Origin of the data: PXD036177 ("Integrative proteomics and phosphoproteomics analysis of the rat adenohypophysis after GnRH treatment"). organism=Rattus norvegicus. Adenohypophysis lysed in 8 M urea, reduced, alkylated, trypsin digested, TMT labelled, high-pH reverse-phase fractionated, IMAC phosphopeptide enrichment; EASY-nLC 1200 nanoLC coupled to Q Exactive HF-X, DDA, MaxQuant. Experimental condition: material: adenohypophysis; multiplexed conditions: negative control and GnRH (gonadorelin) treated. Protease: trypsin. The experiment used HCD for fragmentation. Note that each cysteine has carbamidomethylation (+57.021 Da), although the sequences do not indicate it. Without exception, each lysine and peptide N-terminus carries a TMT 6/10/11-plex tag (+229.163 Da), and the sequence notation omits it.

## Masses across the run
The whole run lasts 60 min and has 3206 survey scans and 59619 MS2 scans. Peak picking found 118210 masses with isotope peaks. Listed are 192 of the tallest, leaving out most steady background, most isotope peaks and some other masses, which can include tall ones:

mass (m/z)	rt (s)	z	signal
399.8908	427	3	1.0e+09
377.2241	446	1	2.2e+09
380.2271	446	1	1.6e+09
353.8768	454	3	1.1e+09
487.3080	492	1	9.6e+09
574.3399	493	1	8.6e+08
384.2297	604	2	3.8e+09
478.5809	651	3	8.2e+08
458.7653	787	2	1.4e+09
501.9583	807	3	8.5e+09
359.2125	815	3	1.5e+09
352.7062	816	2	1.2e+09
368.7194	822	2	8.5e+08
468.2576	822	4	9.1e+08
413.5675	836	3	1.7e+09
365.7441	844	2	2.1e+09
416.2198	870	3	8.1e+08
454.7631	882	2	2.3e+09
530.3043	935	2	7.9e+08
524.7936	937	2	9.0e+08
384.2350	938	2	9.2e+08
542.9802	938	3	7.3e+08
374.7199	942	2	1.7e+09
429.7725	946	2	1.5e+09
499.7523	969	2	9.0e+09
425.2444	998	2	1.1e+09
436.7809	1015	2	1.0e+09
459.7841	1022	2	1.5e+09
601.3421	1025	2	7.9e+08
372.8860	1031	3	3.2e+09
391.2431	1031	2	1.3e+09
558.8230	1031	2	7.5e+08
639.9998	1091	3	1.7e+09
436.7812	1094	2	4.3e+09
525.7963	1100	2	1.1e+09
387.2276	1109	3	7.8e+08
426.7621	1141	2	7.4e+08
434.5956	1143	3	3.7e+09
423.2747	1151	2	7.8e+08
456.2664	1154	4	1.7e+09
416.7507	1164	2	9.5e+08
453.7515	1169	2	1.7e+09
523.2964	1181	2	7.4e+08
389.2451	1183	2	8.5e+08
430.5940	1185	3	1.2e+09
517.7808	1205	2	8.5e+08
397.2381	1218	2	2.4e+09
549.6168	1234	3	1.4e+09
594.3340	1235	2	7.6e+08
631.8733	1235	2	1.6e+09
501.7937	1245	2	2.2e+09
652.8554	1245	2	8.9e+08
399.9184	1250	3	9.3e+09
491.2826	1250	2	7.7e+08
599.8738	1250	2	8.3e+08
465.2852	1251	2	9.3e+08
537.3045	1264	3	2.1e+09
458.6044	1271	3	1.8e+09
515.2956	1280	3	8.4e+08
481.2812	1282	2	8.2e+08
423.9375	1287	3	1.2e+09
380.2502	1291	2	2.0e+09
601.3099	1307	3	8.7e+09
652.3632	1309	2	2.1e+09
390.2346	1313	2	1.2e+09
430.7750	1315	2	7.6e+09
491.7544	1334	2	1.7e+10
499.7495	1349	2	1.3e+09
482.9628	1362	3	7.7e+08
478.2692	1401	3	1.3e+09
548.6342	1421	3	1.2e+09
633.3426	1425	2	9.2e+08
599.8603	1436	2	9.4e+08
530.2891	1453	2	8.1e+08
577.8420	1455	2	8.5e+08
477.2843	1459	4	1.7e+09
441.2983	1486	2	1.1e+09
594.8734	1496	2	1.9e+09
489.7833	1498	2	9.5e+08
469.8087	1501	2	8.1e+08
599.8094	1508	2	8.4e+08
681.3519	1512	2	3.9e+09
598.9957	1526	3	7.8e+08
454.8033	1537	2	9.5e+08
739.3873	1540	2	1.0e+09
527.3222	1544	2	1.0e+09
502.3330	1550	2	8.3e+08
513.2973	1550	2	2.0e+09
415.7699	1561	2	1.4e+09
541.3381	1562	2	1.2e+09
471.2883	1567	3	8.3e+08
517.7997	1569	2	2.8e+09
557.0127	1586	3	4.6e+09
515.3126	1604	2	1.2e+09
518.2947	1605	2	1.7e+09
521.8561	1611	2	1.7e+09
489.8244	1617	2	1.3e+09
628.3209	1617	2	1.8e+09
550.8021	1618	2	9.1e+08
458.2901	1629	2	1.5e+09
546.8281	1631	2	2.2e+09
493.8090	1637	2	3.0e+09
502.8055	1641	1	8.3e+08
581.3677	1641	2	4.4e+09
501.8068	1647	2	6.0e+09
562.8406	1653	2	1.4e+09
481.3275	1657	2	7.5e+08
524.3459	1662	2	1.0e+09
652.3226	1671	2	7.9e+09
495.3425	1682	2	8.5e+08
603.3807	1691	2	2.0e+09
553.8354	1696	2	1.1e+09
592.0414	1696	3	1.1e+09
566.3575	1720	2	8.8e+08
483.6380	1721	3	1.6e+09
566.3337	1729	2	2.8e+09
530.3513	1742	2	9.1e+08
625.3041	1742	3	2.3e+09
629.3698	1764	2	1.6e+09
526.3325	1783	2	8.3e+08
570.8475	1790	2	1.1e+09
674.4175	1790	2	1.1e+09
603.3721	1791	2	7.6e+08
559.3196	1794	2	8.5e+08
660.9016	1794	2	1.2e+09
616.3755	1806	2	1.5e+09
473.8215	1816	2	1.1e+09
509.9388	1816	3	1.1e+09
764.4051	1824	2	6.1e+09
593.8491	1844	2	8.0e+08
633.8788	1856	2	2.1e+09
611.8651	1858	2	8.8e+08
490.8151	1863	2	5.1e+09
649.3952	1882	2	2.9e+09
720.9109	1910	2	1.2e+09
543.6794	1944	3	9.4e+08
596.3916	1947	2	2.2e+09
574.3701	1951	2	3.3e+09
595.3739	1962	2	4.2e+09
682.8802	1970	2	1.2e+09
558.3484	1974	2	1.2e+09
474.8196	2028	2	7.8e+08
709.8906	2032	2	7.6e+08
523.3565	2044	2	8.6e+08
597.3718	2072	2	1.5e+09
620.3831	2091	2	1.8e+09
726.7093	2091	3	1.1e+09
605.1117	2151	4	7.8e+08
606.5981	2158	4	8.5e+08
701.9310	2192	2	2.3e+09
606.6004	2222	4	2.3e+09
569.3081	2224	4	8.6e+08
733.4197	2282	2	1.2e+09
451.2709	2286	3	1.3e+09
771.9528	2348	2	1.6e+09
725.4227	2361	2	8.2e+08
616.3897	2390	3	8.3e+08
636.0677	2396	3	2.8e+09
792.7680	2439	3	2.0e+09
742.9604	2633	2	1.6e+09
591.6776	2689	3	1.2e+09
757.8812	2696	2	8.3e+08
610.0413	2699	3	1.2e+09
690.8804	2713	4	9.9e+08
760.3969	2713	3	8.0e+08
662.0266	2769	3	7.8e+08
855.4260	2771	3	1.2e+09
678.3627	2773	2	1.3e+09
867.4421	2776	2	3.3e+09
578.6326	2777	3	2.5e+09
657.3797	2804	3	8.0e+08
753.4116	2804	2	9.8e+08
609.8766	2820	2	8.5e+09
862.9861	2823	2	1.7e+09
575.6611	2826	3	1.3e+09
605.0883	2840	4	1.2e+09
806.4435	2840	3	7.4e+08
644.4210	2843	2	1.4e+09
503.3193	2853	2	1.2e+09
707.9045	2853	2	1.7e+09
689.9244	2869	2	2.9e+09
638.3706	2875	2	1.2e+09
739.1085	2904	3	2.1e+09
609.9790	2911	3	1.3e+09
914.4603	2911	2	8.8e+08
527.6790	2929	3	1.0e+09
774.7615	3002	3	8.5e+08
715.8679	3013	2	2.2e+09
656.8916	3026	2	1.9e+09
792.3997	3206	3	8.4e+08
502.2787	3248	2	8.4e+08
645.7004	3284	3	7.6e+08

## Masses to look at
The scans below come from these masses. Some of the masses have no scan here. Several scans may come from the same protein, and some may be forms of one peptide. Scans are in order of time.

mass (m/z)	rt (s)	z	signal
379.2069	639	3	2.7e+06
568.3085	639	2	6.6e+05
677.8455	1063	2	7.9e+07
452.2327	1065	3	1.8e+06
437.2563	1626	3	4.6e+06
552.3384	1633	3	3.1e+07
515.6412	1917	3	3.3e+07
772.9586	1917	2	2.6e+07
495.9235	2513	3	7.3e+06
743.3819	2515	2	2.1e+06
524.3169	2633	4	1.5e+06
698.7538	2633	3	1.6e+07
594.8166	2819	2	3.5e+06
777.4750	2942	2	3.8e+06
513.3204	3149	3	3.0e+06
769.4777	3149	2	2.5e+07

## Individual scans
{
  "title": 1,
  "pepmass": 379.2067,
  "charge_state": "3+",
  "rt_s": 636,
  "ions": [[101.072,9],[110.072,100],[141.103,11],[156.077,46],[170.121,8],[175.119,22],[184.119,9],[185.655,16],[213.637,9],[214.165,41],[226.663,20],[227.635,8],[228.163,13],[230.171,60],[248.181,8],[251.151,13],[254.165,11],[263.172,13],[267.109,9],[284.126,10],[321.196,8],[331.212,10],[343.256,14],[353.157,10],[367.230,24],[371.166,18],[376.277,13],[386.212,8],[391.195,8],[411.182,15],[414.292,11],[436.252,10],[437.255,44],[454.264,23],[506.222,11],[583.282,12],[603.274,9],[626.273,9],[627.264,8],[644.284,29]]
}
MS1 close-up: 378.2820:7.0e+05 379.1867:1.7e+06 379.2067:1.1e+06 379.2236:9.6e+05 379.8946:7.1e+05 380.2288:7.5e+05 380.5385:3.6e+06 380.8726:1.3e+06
Sequences that fit:
1) HSVGELQH | fairly confident
Source protein: Carnitine O-palmitoyltransferase 2, mitochondrial (Cpt2, P18886)
Annotated peaks: imm(Q) at 101.072, imm(H) at 110.072, y1 at 156.077, b1(2+) at 184.119, b2(2+) at 227.635, whole tag at 230.171, y2-17 at 267.109, b1 at 367.230, b2-18 at 436.252, b2 at 454.264, y5 at 583.282

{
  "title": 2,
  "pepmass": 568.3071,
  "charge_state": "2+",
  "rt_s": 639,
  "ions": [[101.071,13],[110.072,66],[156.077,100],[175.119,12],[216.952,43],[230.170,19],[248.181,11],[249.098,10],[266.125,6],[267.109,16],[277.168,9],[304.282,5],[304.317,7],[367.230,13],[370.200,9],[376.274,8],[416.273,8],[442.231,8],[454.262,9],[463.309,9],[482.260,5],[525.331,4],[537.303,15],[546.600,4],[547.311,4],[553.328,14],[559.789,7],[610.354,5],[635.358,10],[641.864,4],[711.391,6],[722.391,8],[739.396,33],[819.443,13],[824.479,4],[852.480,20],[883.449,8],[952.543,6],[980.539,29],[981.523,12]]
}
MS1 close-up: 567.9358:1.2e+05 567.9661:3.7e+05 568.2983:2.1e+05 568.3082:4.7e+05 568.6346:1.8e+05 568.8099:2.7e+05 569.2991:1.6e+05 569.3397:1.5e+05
The same neutral mass as scan 1, at another charge and at about the same time. Shared peaks include that scan's b1, b2 and y1.
Sequences that fit:
1) HSVGELQH | confident
Source protein: Carnitine O-palmitoyltransferase 2, mitochondrial (Cpt2, P18886)
Annotated peaks: imm(Q) at 101.071, imm(H) at 110.072, y1 at 156.077, whole tag at 230.170, y2-18 at 266.125, y2-17 at 267.109, b1 at 367.230, b5(2+) at 370.200, b2 at 454.262, b7-17(2+) at 482.260, a3 at 525.331, b3 at 553.328, prec-17(2+) at 559.789, b4 at 610.354, b5 at 739.396, a6 at 824.479, b6 at 852.480, a7 at 952.543, b7 at 980.539

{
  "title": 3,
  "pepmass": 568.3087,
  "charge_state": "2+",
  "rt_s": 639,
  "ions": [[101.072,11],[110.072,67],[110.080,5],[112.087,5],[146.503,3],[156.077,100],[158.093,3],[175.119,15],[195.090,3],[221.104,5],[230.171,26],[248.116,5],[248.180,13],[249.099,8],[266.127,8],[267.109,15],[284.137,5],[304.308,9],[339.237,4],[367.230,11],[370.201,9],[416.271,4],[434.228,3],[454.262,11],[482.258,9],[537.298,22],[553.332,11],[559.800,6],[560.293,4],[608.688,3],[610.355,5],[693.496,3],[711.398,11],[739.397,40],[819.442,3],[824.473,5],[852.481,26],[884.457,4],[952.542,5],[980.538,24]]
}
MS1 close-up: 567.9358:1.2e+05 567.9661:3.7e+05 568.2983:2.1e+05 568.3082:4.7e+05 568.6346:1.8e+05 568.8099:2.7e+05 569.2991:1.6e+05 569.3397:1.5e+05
The same precursor as scan 2 and at about the same time. Shared peaks include scan 2's b2, b3, b4, b5, b5(2+), b6, b7 and y1.
Sequences that fit:
1) HSVGELQH | confident
Source protein: Carnitine O-palmitoyltransferase 2, mitochondrial (Cpt2, P18886)
Annotated peaks: imm(Q) at 101.072, imm(H) at 110.072, y1 at 156.077, whole tag at 230.171, y2-18 at 266.127, y2-17 at 267.109, y2 at 284.137, a1 at 339.237, b1 at 367.230, b5(2+) at 370.201, b2 at 454.262, b7-17(2+) at 482.258, b3 at 553.332, prec-17(2+) at 559.800, b4 at 610.355, a5 at 711.398, b5 at 739.397, b6 at 852.481, a7 at 952.542, b7 at 980.538

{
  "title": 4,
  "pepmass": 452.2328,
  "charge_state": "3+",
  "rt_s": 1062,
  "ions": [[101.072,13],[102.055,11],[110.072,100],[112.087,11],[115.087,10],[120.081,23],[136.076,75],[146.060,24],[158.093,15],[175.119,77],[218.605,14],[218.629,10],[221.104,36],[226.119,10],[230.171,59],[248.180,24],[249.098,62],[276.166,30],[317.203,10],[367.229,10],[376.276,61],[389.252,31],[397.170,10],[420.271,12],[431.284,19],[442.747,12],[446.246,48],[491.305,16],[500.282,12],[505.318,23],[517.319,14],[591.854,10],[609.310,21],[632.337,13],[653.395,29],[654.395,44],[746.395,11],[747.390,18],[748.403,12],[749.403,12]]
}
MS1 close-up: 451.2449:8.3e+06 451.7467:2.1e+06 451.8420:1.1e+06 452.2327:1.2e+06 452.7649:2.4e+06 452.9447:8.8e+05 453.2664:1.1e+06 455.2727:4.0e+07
Sequences that fit:
1) SEYNDQLTR | confident
Source protein: Carnitine O-palmitoyltransferase 2, mitochondrial (Cpt2, P18886)
Annotated peaks: imm(Q) at 101.072, imm(E) at 102.055, imm(R-17) at 112.087, imm(Y) at 136.076, y1-17 at 158.093, y1 at 175.119, whole tag at 230.171, y2 at 276.166, b1 at 317.203, y3 at 389.252, b2 at 446.246, y4-17 at 500.282, b3 at 609.310, y5 at 632.337

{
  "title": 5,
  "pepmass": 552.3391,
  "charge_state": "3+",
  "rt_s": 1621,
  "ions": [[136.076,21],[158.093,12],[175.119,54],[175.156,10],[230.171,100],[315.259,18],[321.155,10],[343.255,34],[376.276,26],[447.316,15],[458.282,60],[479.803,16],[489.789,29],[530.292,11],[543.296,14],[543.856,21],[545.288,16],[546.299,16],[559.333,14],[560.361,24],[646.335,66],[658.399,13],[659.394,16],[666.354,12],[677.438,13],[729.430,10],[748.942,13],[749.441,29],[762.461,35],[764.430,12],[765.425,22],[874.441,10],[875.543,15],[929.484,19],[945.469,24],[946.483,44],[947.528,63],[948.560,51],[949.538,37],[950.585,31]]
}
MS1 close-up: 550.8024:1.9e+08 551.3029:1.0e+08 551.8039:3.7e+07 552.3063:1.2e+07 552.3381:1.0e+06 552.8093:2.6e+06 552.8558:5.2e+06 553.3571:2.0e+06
Sequences that fit:
1) EKFDTTVK | fairly confident
Source protein: Carnitine O-palmitoyltransferase 2, mitochondrial (Cpt2, P18886)
Annotated peaks: whole tag at 230.171, y1 at 376.276, b4(2+) at 489.789, y4 at 677.438

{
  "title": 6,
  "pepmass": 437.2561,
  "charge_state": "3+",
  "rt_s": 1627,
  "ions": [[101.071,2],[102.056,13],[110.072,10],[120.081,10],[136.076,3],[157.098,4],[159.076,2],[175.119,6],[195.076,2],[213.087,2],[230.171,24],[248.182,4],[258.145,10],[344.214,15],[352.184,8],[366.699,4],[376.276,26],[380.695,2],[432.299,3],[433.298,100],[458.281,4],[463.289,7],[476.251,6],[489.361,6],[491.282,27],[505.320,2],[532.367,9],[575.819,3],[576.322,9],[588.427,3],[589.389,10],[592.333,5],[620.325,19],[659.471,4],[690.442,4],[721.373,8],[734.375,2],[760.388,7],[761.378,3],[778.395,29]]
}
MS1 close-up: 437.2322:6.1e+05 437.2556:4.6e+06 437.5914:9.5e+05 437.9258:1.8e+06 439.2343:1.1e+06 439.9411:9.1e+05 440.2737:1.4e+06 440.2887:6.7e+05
Sequences that fit:
1) NFETGVGK | confident
Source protein: Carnitine O-palmitoyltransferase 2, mitochondrial (Cpt2, P18886)
Annotated peaks: imm(E) at 102.056, imm(F) at 120.081, int GV at 157.098, int TG at 159.076, whole tag at 230.171, int TGV at 258.145, b1 at 344.214, y1 at 376.276, y2 at 433.298, a2 at 463.289, b2 at 491.282, y3 at 532.367, y4 at 589.389, a3 at 592.333, b3 at 620.325, y5 at 690.442, b4 at 721.373, b5-18 at 760.388, b5 at 778.395

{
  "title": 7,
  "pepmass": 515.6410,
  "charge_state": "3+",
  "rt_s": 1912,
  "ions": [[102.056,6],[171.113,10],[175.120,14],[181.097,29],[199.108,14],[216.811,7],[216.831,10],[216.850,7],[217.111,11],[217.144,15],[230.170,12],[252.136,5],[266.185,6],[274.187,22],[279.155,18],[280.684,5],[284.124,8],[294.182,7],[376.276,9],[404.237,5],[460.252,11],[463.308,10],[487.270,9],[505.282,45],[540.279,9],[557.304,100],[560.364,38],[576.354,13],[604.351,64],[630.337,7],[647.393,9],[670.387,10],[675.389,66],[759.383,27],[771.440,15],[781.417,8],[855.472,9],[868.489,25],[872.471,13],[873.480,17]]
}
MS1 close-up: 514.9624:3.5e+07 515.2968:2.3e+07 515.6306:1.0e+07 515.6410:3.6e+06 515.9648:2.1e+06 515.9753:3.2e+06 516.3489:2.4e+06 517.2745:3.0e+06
Sequences that fit:
1) SNQAELLPSK | fairly confident
Source protein: Inter alpha-trypsin inhibitor, heavy chain 4 (Itih4, F7EYF5)
Annotated peaks: imm(E) at 102.056, whole tag at 230.170, y3(2+) at 280.684, y1 at 376.276, y2 at 463.308, y3 at 560.364, b4 at 630.337, b5 at 759.383, b6 at 872.471

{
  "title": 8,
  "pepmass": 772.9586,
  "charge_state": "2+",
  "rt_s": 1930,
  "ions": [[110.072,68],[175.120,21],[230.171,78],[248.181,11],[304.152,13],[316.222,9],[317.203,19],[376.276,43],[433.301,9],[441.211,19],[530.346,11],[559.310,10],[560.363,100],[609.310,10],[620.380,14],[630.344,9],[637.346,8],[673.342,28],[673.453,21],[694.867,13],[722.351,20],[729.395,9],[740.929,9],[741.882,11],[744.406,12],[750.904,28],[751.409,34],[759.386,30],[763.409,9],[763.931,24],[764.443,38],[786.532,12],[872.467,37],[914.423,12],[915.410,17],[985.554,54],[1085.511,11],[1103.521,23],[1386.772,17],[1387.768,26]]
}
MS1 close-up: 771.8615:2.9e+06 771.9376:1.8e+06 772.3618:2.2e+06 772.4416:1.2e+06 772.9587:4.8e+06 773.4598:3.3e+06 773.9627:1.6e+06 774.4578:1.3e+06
Same neutral mass as scan 7, in a different charge state and at about the same time. Shared peaks include that scan's b4, b5, b6, y1 and y3.
Sequences that fit:
1) SNQAELLPSK | confident
Source protein: Inter alpha-trypsin inhibitor, heavy chain 4 (Itih4, F7EYF5)
Annotated peaks: whole tag at 230.171, b1 at 317.203, y1 at 376.276, b3 at 559.310, y3 at 560.363, b4 at 630.344, y4 at 673.453, b5 at 759.386, prec-17(2+) at 764.443, y5 at 786.532, b6 at 872.467, b7 at 985.554

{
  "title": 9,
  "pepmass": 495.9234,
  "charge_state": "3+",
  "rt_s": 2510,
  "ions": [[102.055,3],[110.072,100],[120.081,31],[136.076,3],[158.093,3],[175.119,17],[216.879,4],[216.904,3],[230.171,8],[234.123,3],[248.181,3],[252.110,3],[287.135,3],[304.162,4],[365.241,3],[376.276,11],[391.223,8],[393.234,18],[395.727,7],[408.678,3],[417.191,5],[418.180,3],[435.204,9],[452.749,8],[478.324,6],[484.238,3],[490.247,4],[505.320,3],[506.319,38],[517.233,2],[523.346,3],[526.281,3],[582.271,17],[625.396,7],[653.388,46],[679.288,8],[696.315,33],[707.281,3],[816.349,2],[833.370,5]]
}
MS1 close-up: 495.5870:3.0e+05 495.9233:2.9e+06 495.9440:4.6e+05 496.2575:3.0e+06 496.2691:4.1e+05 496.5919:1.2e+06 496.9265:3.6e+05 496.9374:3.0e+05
Sequences that fit:
1) YIFHNFMER | confident
Source protein: Inter alpha-trypsin inhibitor, heavy chain 4 (Itih4, F7EYF5)
Annotated peaks: imm(E) at 102.055, imm(H) at 110.072, imm(F) at 120.081, imm(Y) at 136.076, y1-17 at 158.093, y1 at 175.119, whole tag at 230.171, int HN at 252.110, y2-17 at 287.135, y2 at 304.162, a1 at 365.241, b1 at 393.234, b4(2+) at 395.727, y6-17(2+) at 408.678, y6(2+) at 417.191, y3-17 at 418.180, y3 at 435.204, b5(2+) at 452.749, a2 at 478.324, prec-17(3+) at 490.247, b2 at 506.319, b6(2+) at 526.281, y4 at 582.271, a3 at 625.396, b3 at 653.388, y5-17 at 679.288, y5 at 696.315, y6-17 at 816.349, y6 at 833.370

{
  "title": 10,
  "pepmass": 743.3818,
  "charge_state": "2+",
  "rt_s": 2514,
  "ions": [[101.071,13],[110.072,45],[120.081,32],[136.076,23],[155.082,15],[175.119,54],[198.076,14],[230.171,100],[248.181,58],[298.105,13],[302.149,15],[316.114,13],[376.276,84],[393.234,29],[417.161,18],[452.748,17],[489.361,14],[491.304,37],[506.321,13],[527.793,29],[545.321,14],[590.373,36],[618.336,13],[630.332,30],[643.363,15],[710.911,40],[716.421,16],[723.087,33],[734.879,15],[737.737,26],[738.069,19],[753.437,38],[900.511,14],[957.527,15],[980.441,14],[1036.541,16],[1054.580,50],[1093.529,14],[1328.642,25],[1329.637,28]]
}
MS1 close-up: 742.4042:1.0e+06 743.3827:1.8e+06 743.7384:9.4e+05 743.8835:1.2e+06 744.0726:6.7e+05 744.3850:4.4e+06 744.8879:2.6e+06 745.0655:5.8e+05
The same neutral mass as scan 9, in a different charge state and at about the same time. Recurring here: that scan's b1, b2, b5(2+) and y1.
Sequences that fit:
1) YIFHNFMER | leaning
Source protein: Inter alpha-trypsin inhibitor, heavy chain 4 (Itih4, F7EYF5), if the peptide is right
Annotated peaks: imm(H) at 110.072, imm(F) at 120.081, imm(Y) at 136.076, y1 at 175.119, whole tag at 230.171, b1 at 393.234, b5(2+) at 452.748, b2 at 506.321, y7 at 980.441, y8 at 1093.529

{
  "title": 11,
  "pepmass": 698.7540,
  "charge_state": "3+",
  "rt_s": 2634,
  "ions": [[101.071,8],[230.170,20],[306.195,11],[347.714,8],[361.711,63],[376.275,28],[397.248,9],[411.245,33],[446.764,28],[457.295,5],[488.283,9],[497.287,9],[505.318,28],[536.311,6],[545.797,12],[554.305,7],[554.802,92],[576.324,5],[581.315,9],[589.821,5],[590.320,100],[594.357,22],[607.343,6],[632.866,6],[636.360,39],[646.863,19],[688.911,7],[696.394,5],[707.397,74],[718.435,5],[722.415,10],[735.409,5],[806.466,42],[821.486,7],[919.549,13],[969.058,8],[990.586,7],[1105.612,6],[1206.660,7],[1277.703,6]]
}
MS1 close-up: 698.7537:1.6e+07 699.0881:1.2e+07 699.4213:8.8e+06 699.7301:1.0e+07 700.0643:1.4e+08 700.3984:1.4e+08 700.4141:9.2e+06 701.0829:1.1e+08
Sequences that fit:
1) LIFDGNEETLKK | tentative
Source protein: Carnitine O-palmitoyltransferase 2, mitochondrial (Cpt2, P18886), if the peptide is right
Annotated peaks: whole tag at 230.170, y1 at 376.275, y8(2+) at 688.911, b4 at 718.435

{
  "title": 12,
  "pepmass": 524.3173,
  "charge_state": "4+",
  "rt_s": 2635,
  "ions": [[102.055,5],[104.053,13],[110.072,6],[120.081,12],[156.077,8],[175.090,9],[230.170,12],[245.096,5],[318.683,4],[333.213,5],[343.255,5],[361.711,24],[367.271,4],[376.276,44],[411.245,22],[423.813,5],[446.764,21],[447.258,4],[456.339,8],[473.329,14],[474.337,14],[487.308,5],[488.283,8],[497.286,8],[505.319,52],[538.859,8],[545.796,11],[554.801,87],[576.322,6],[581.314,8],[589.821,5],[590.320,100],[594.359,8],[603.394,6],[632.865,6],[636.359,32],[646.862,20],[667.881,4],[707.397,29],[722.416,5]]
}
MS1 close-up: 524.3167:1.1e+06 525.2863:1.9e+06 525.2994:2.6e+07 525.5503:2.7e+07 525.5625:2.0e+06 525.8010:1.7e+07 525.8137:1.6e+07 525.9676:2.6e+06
Sequences that fit:
1) LIFDGNEETLKK | confident
Source protein: Carnitine O-palmitoyltransferase 2, mitochondrial (Cpt2, P18886)
Annotated peaks: imm(E) at 102.055, imm(F) at 120.081, whole tag at 230.170, b1 at 343.255, y2(2+) at 367.271, y1 at 376.276, y3(2+) at 423.813, b2 at 456.339, y4(2+) at 474.337, y5(2+) at 538.859
Likely also present: GLGHQVATDALVAMEK, 4+, precursor 525.30. Ions: y2 at 505.319, b4 at 594.359, y3 at 636.359, y4 at 707.397, b5 at 722.416

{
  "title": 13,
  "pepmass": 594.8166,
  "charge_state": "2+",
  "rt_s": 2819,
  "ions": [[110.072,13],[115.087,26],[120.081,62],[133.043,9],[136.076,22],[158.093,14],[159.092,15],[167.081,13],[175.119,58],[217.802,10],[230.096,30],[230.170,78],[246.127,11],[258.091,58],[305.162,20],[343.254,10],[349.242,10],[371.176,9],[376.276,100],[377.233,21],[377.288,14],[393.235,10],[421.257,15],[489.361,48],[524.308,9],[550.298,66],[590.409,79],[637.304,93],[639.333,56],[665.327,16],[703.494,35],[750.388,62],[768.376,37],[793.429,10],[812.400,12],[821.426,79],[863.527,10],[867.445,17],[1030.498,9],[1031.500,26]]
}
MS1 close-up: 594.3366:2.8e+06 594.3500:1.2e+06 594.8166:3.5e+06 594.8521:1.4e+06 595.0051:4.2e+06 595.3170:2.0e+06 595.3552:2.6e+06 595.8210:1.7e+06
Sequences that fit:
1) FFN[Deamidated]EVFR | confident
Source protein: Carnitine O-palmitoyltransferase 2, mitochondrial (Cpt2, P18886)
Annotated peaks: imm(F) at 120.081, y1-17 at 158.093, y1 at 175.119, whole tag at 230.170, y2-17 at 305.162, a1 at 349.242, y3 at 421.257, b2 at 524.308, y4 at 550.298, b3 at 639.333, y5 at 665.327, b4 at 768.376, y6 at 812.400, b5 at 867.445

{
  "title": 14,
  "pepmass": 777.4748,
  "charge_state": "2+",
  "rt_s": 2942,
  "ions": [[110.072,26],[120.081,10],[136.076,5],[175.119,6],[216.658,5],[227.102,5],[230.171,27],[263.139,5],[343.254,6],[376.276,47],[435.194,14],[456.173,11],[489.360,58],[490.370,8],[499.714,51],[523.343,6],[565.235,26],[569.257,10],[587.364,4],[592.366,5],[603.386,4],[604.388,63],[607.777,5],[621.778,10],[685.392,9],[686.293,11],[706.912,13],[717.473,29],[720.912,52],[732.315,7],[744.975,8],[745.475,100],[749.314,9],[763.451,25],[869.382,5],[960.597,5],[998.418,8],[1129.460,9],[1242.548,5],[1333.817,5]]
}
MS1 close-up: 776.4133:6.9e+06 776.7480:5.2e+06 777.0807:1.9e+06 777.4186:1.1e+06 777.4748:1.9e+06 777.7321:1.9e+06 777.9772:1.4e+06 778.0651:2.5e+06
Sequences that fit:
1) LGM[Oxidation]YELLLK | fairly confident
Source protein: Inter alpha-trypsin inhibitor, heavy chain 4 (Itih4, F7EYF5)
Annotated peaks: imm(Y) at 136.076, whole tag at 230.171, b1 at 343.254, y1 at 376.276, y2 at 489.360, prec-64(2+) at 745.475

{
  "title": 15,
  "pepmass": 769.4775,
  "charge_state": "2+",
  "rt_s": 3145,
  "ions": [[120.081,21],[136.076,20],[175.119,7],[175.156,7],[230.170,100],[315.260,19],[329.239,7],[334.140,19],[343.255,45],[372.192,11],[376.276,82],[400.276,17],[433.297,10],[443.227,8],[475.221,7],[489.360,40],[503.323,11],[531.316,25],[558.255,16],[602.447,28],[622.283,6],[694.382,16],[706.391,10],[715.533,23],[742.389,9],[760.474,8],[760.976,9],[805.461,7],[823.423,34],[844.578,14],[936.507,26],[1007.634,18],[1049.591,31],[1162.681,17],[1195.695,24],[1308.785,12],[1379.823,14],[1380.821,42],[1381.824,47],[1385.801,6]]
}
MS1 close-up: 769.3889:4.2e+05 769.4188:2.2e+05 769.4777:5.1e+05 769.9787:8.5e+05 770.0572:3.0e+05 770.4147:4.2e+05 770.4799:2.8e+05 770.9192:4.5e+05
Against scan 14, the neutral mass is about 15.99 Da lighter. Recurring here: that scan's b1, y1 and y2.
Sequences that fit:
1) LGMYELLLK | confident
Source protein: Inter alpha-trypsin inhibitor, heavy chain 4 (Itih4, F7EYF5)
Annotated peaks: imm(Y) at 136.076, whole tag at 230.170, a1 at 315.260, b1 at 343.255, y1 at 376.276, b2 at 400.276, y2 at 489.360, a3 at 503.323, b3 at 531.316, y3 at 602.447, b4 at 694.382, y4 at 715.533, prec-18(2+) at 760.474, prec-18(2+) isotope at 760.976, b5 at 823.423, y5 at 844.578, b6 at 936.507, y6 at 1007.634, b7 at 1049.591, b8 at 1162.681, y8 at 1195.695

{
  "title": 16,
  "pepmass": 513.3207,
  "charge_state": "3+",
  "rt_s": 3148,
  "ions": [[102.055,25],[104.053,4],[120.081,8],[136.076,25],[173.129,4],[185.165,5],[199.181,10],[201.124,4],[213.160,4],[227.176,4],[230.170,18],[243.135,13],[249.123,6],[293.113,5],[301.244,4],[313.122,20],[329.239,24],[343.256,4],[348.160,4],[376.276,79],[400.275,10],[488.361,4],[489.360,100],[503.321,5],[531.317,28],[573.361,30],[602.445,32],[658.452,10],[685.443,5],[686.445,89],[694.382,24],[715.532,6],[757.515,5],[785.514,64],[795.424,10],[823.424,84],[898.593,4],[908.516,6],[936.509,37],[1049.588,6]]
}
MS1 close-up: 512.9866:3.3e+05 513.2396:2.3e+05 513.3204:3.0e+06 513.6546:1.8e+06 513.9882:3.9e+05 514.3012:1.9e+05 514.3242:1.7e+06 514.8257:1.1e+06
The same neutral mass as scan 15, at another charge and at about the same time. The peaks in common include that scan's b4, b5, b6, b7, y1, y2, y3 and y4.
Sequences that fit:
1) LGMYELLLK | confident
Source protein: Inter alpha-trypsin inhibitor, heavy chain 4 (Itih4, F7EYF5)
Annotated peaks: imm(E) at 102.055, imm(M) at 104.053, imm(Y) at 136.076, int LL-28 at 199.181, int LL at 227.176, whole tag at 230.170, int EL at 243.135, int YE at 293.113, b1 at 343.256, y1 at 376.276, b2 at 400.275, y2 at 489.360, a3 at 503.321, b3 at 531.317, y3 at 602.445, b4 at 694.382, y4 at 715.532, a5 at 795.424, b5 at 823.424, a6 at 908.516, b6 at 936.509, b7 at 1049.588

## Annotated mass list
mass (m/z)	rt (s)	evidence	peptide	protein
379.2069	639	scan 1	HSVGELQH	Cpt2
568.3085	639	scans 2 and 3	HSVGELQH	Cpt2
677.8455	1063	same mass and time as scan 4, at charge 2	SEYNDQLTR	Cpt2
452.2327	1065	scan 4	SEYNDQLTR	Cpt2
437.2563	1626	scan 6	NFETGVGK	Cpt2
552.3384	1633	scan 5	EKFDTTVK	Cpt2
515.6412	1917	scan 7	SNQAELLPSK	Itih4
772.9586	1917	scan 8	SNQAELLPSK	Itih4
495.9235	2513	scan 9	YIFHNFMER	Itih4
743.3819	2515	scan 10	YIFHNFMER (uncertain)	Itih4, if the peptide is right
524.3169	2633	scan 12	LIFDGNEETLKK	Cpt2
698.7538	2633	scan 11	LIFDGNEETLKK (uncertain)	Cpt2, if the peptide is right
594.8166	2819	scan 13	FFN[Deamidated]EVFR	Cpt2
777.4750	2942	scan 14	LGM[Oxidation]YELLLK	Itih4
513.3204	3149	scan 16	LGMYELLLK	Itih4
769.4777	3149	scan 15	LGMYELLLK	Itih4

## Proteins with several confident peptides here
- Scans 1, 2, 3, 4, 5, 6, 12 and 13: 6 peptides of Carnitine O-palmitoyltransferase 2, mitochondrial (Cpt2, P18886). These scans cover residues 86-93, 143-151, 306-317, 383-389, 432-439 and 523-530 of its 658 residues. Scan 11 may belong here too.
- Scans 7, 8, 9, 14, 15 and 16: 3 peptides of Inter alpha-trypsin inhibitor, heavy chain 4 (Itih4, F7EYF5). These scans cover residues 154-162, 366-375 and 538-546 of its 933 residues. Scan 10 may belong here too.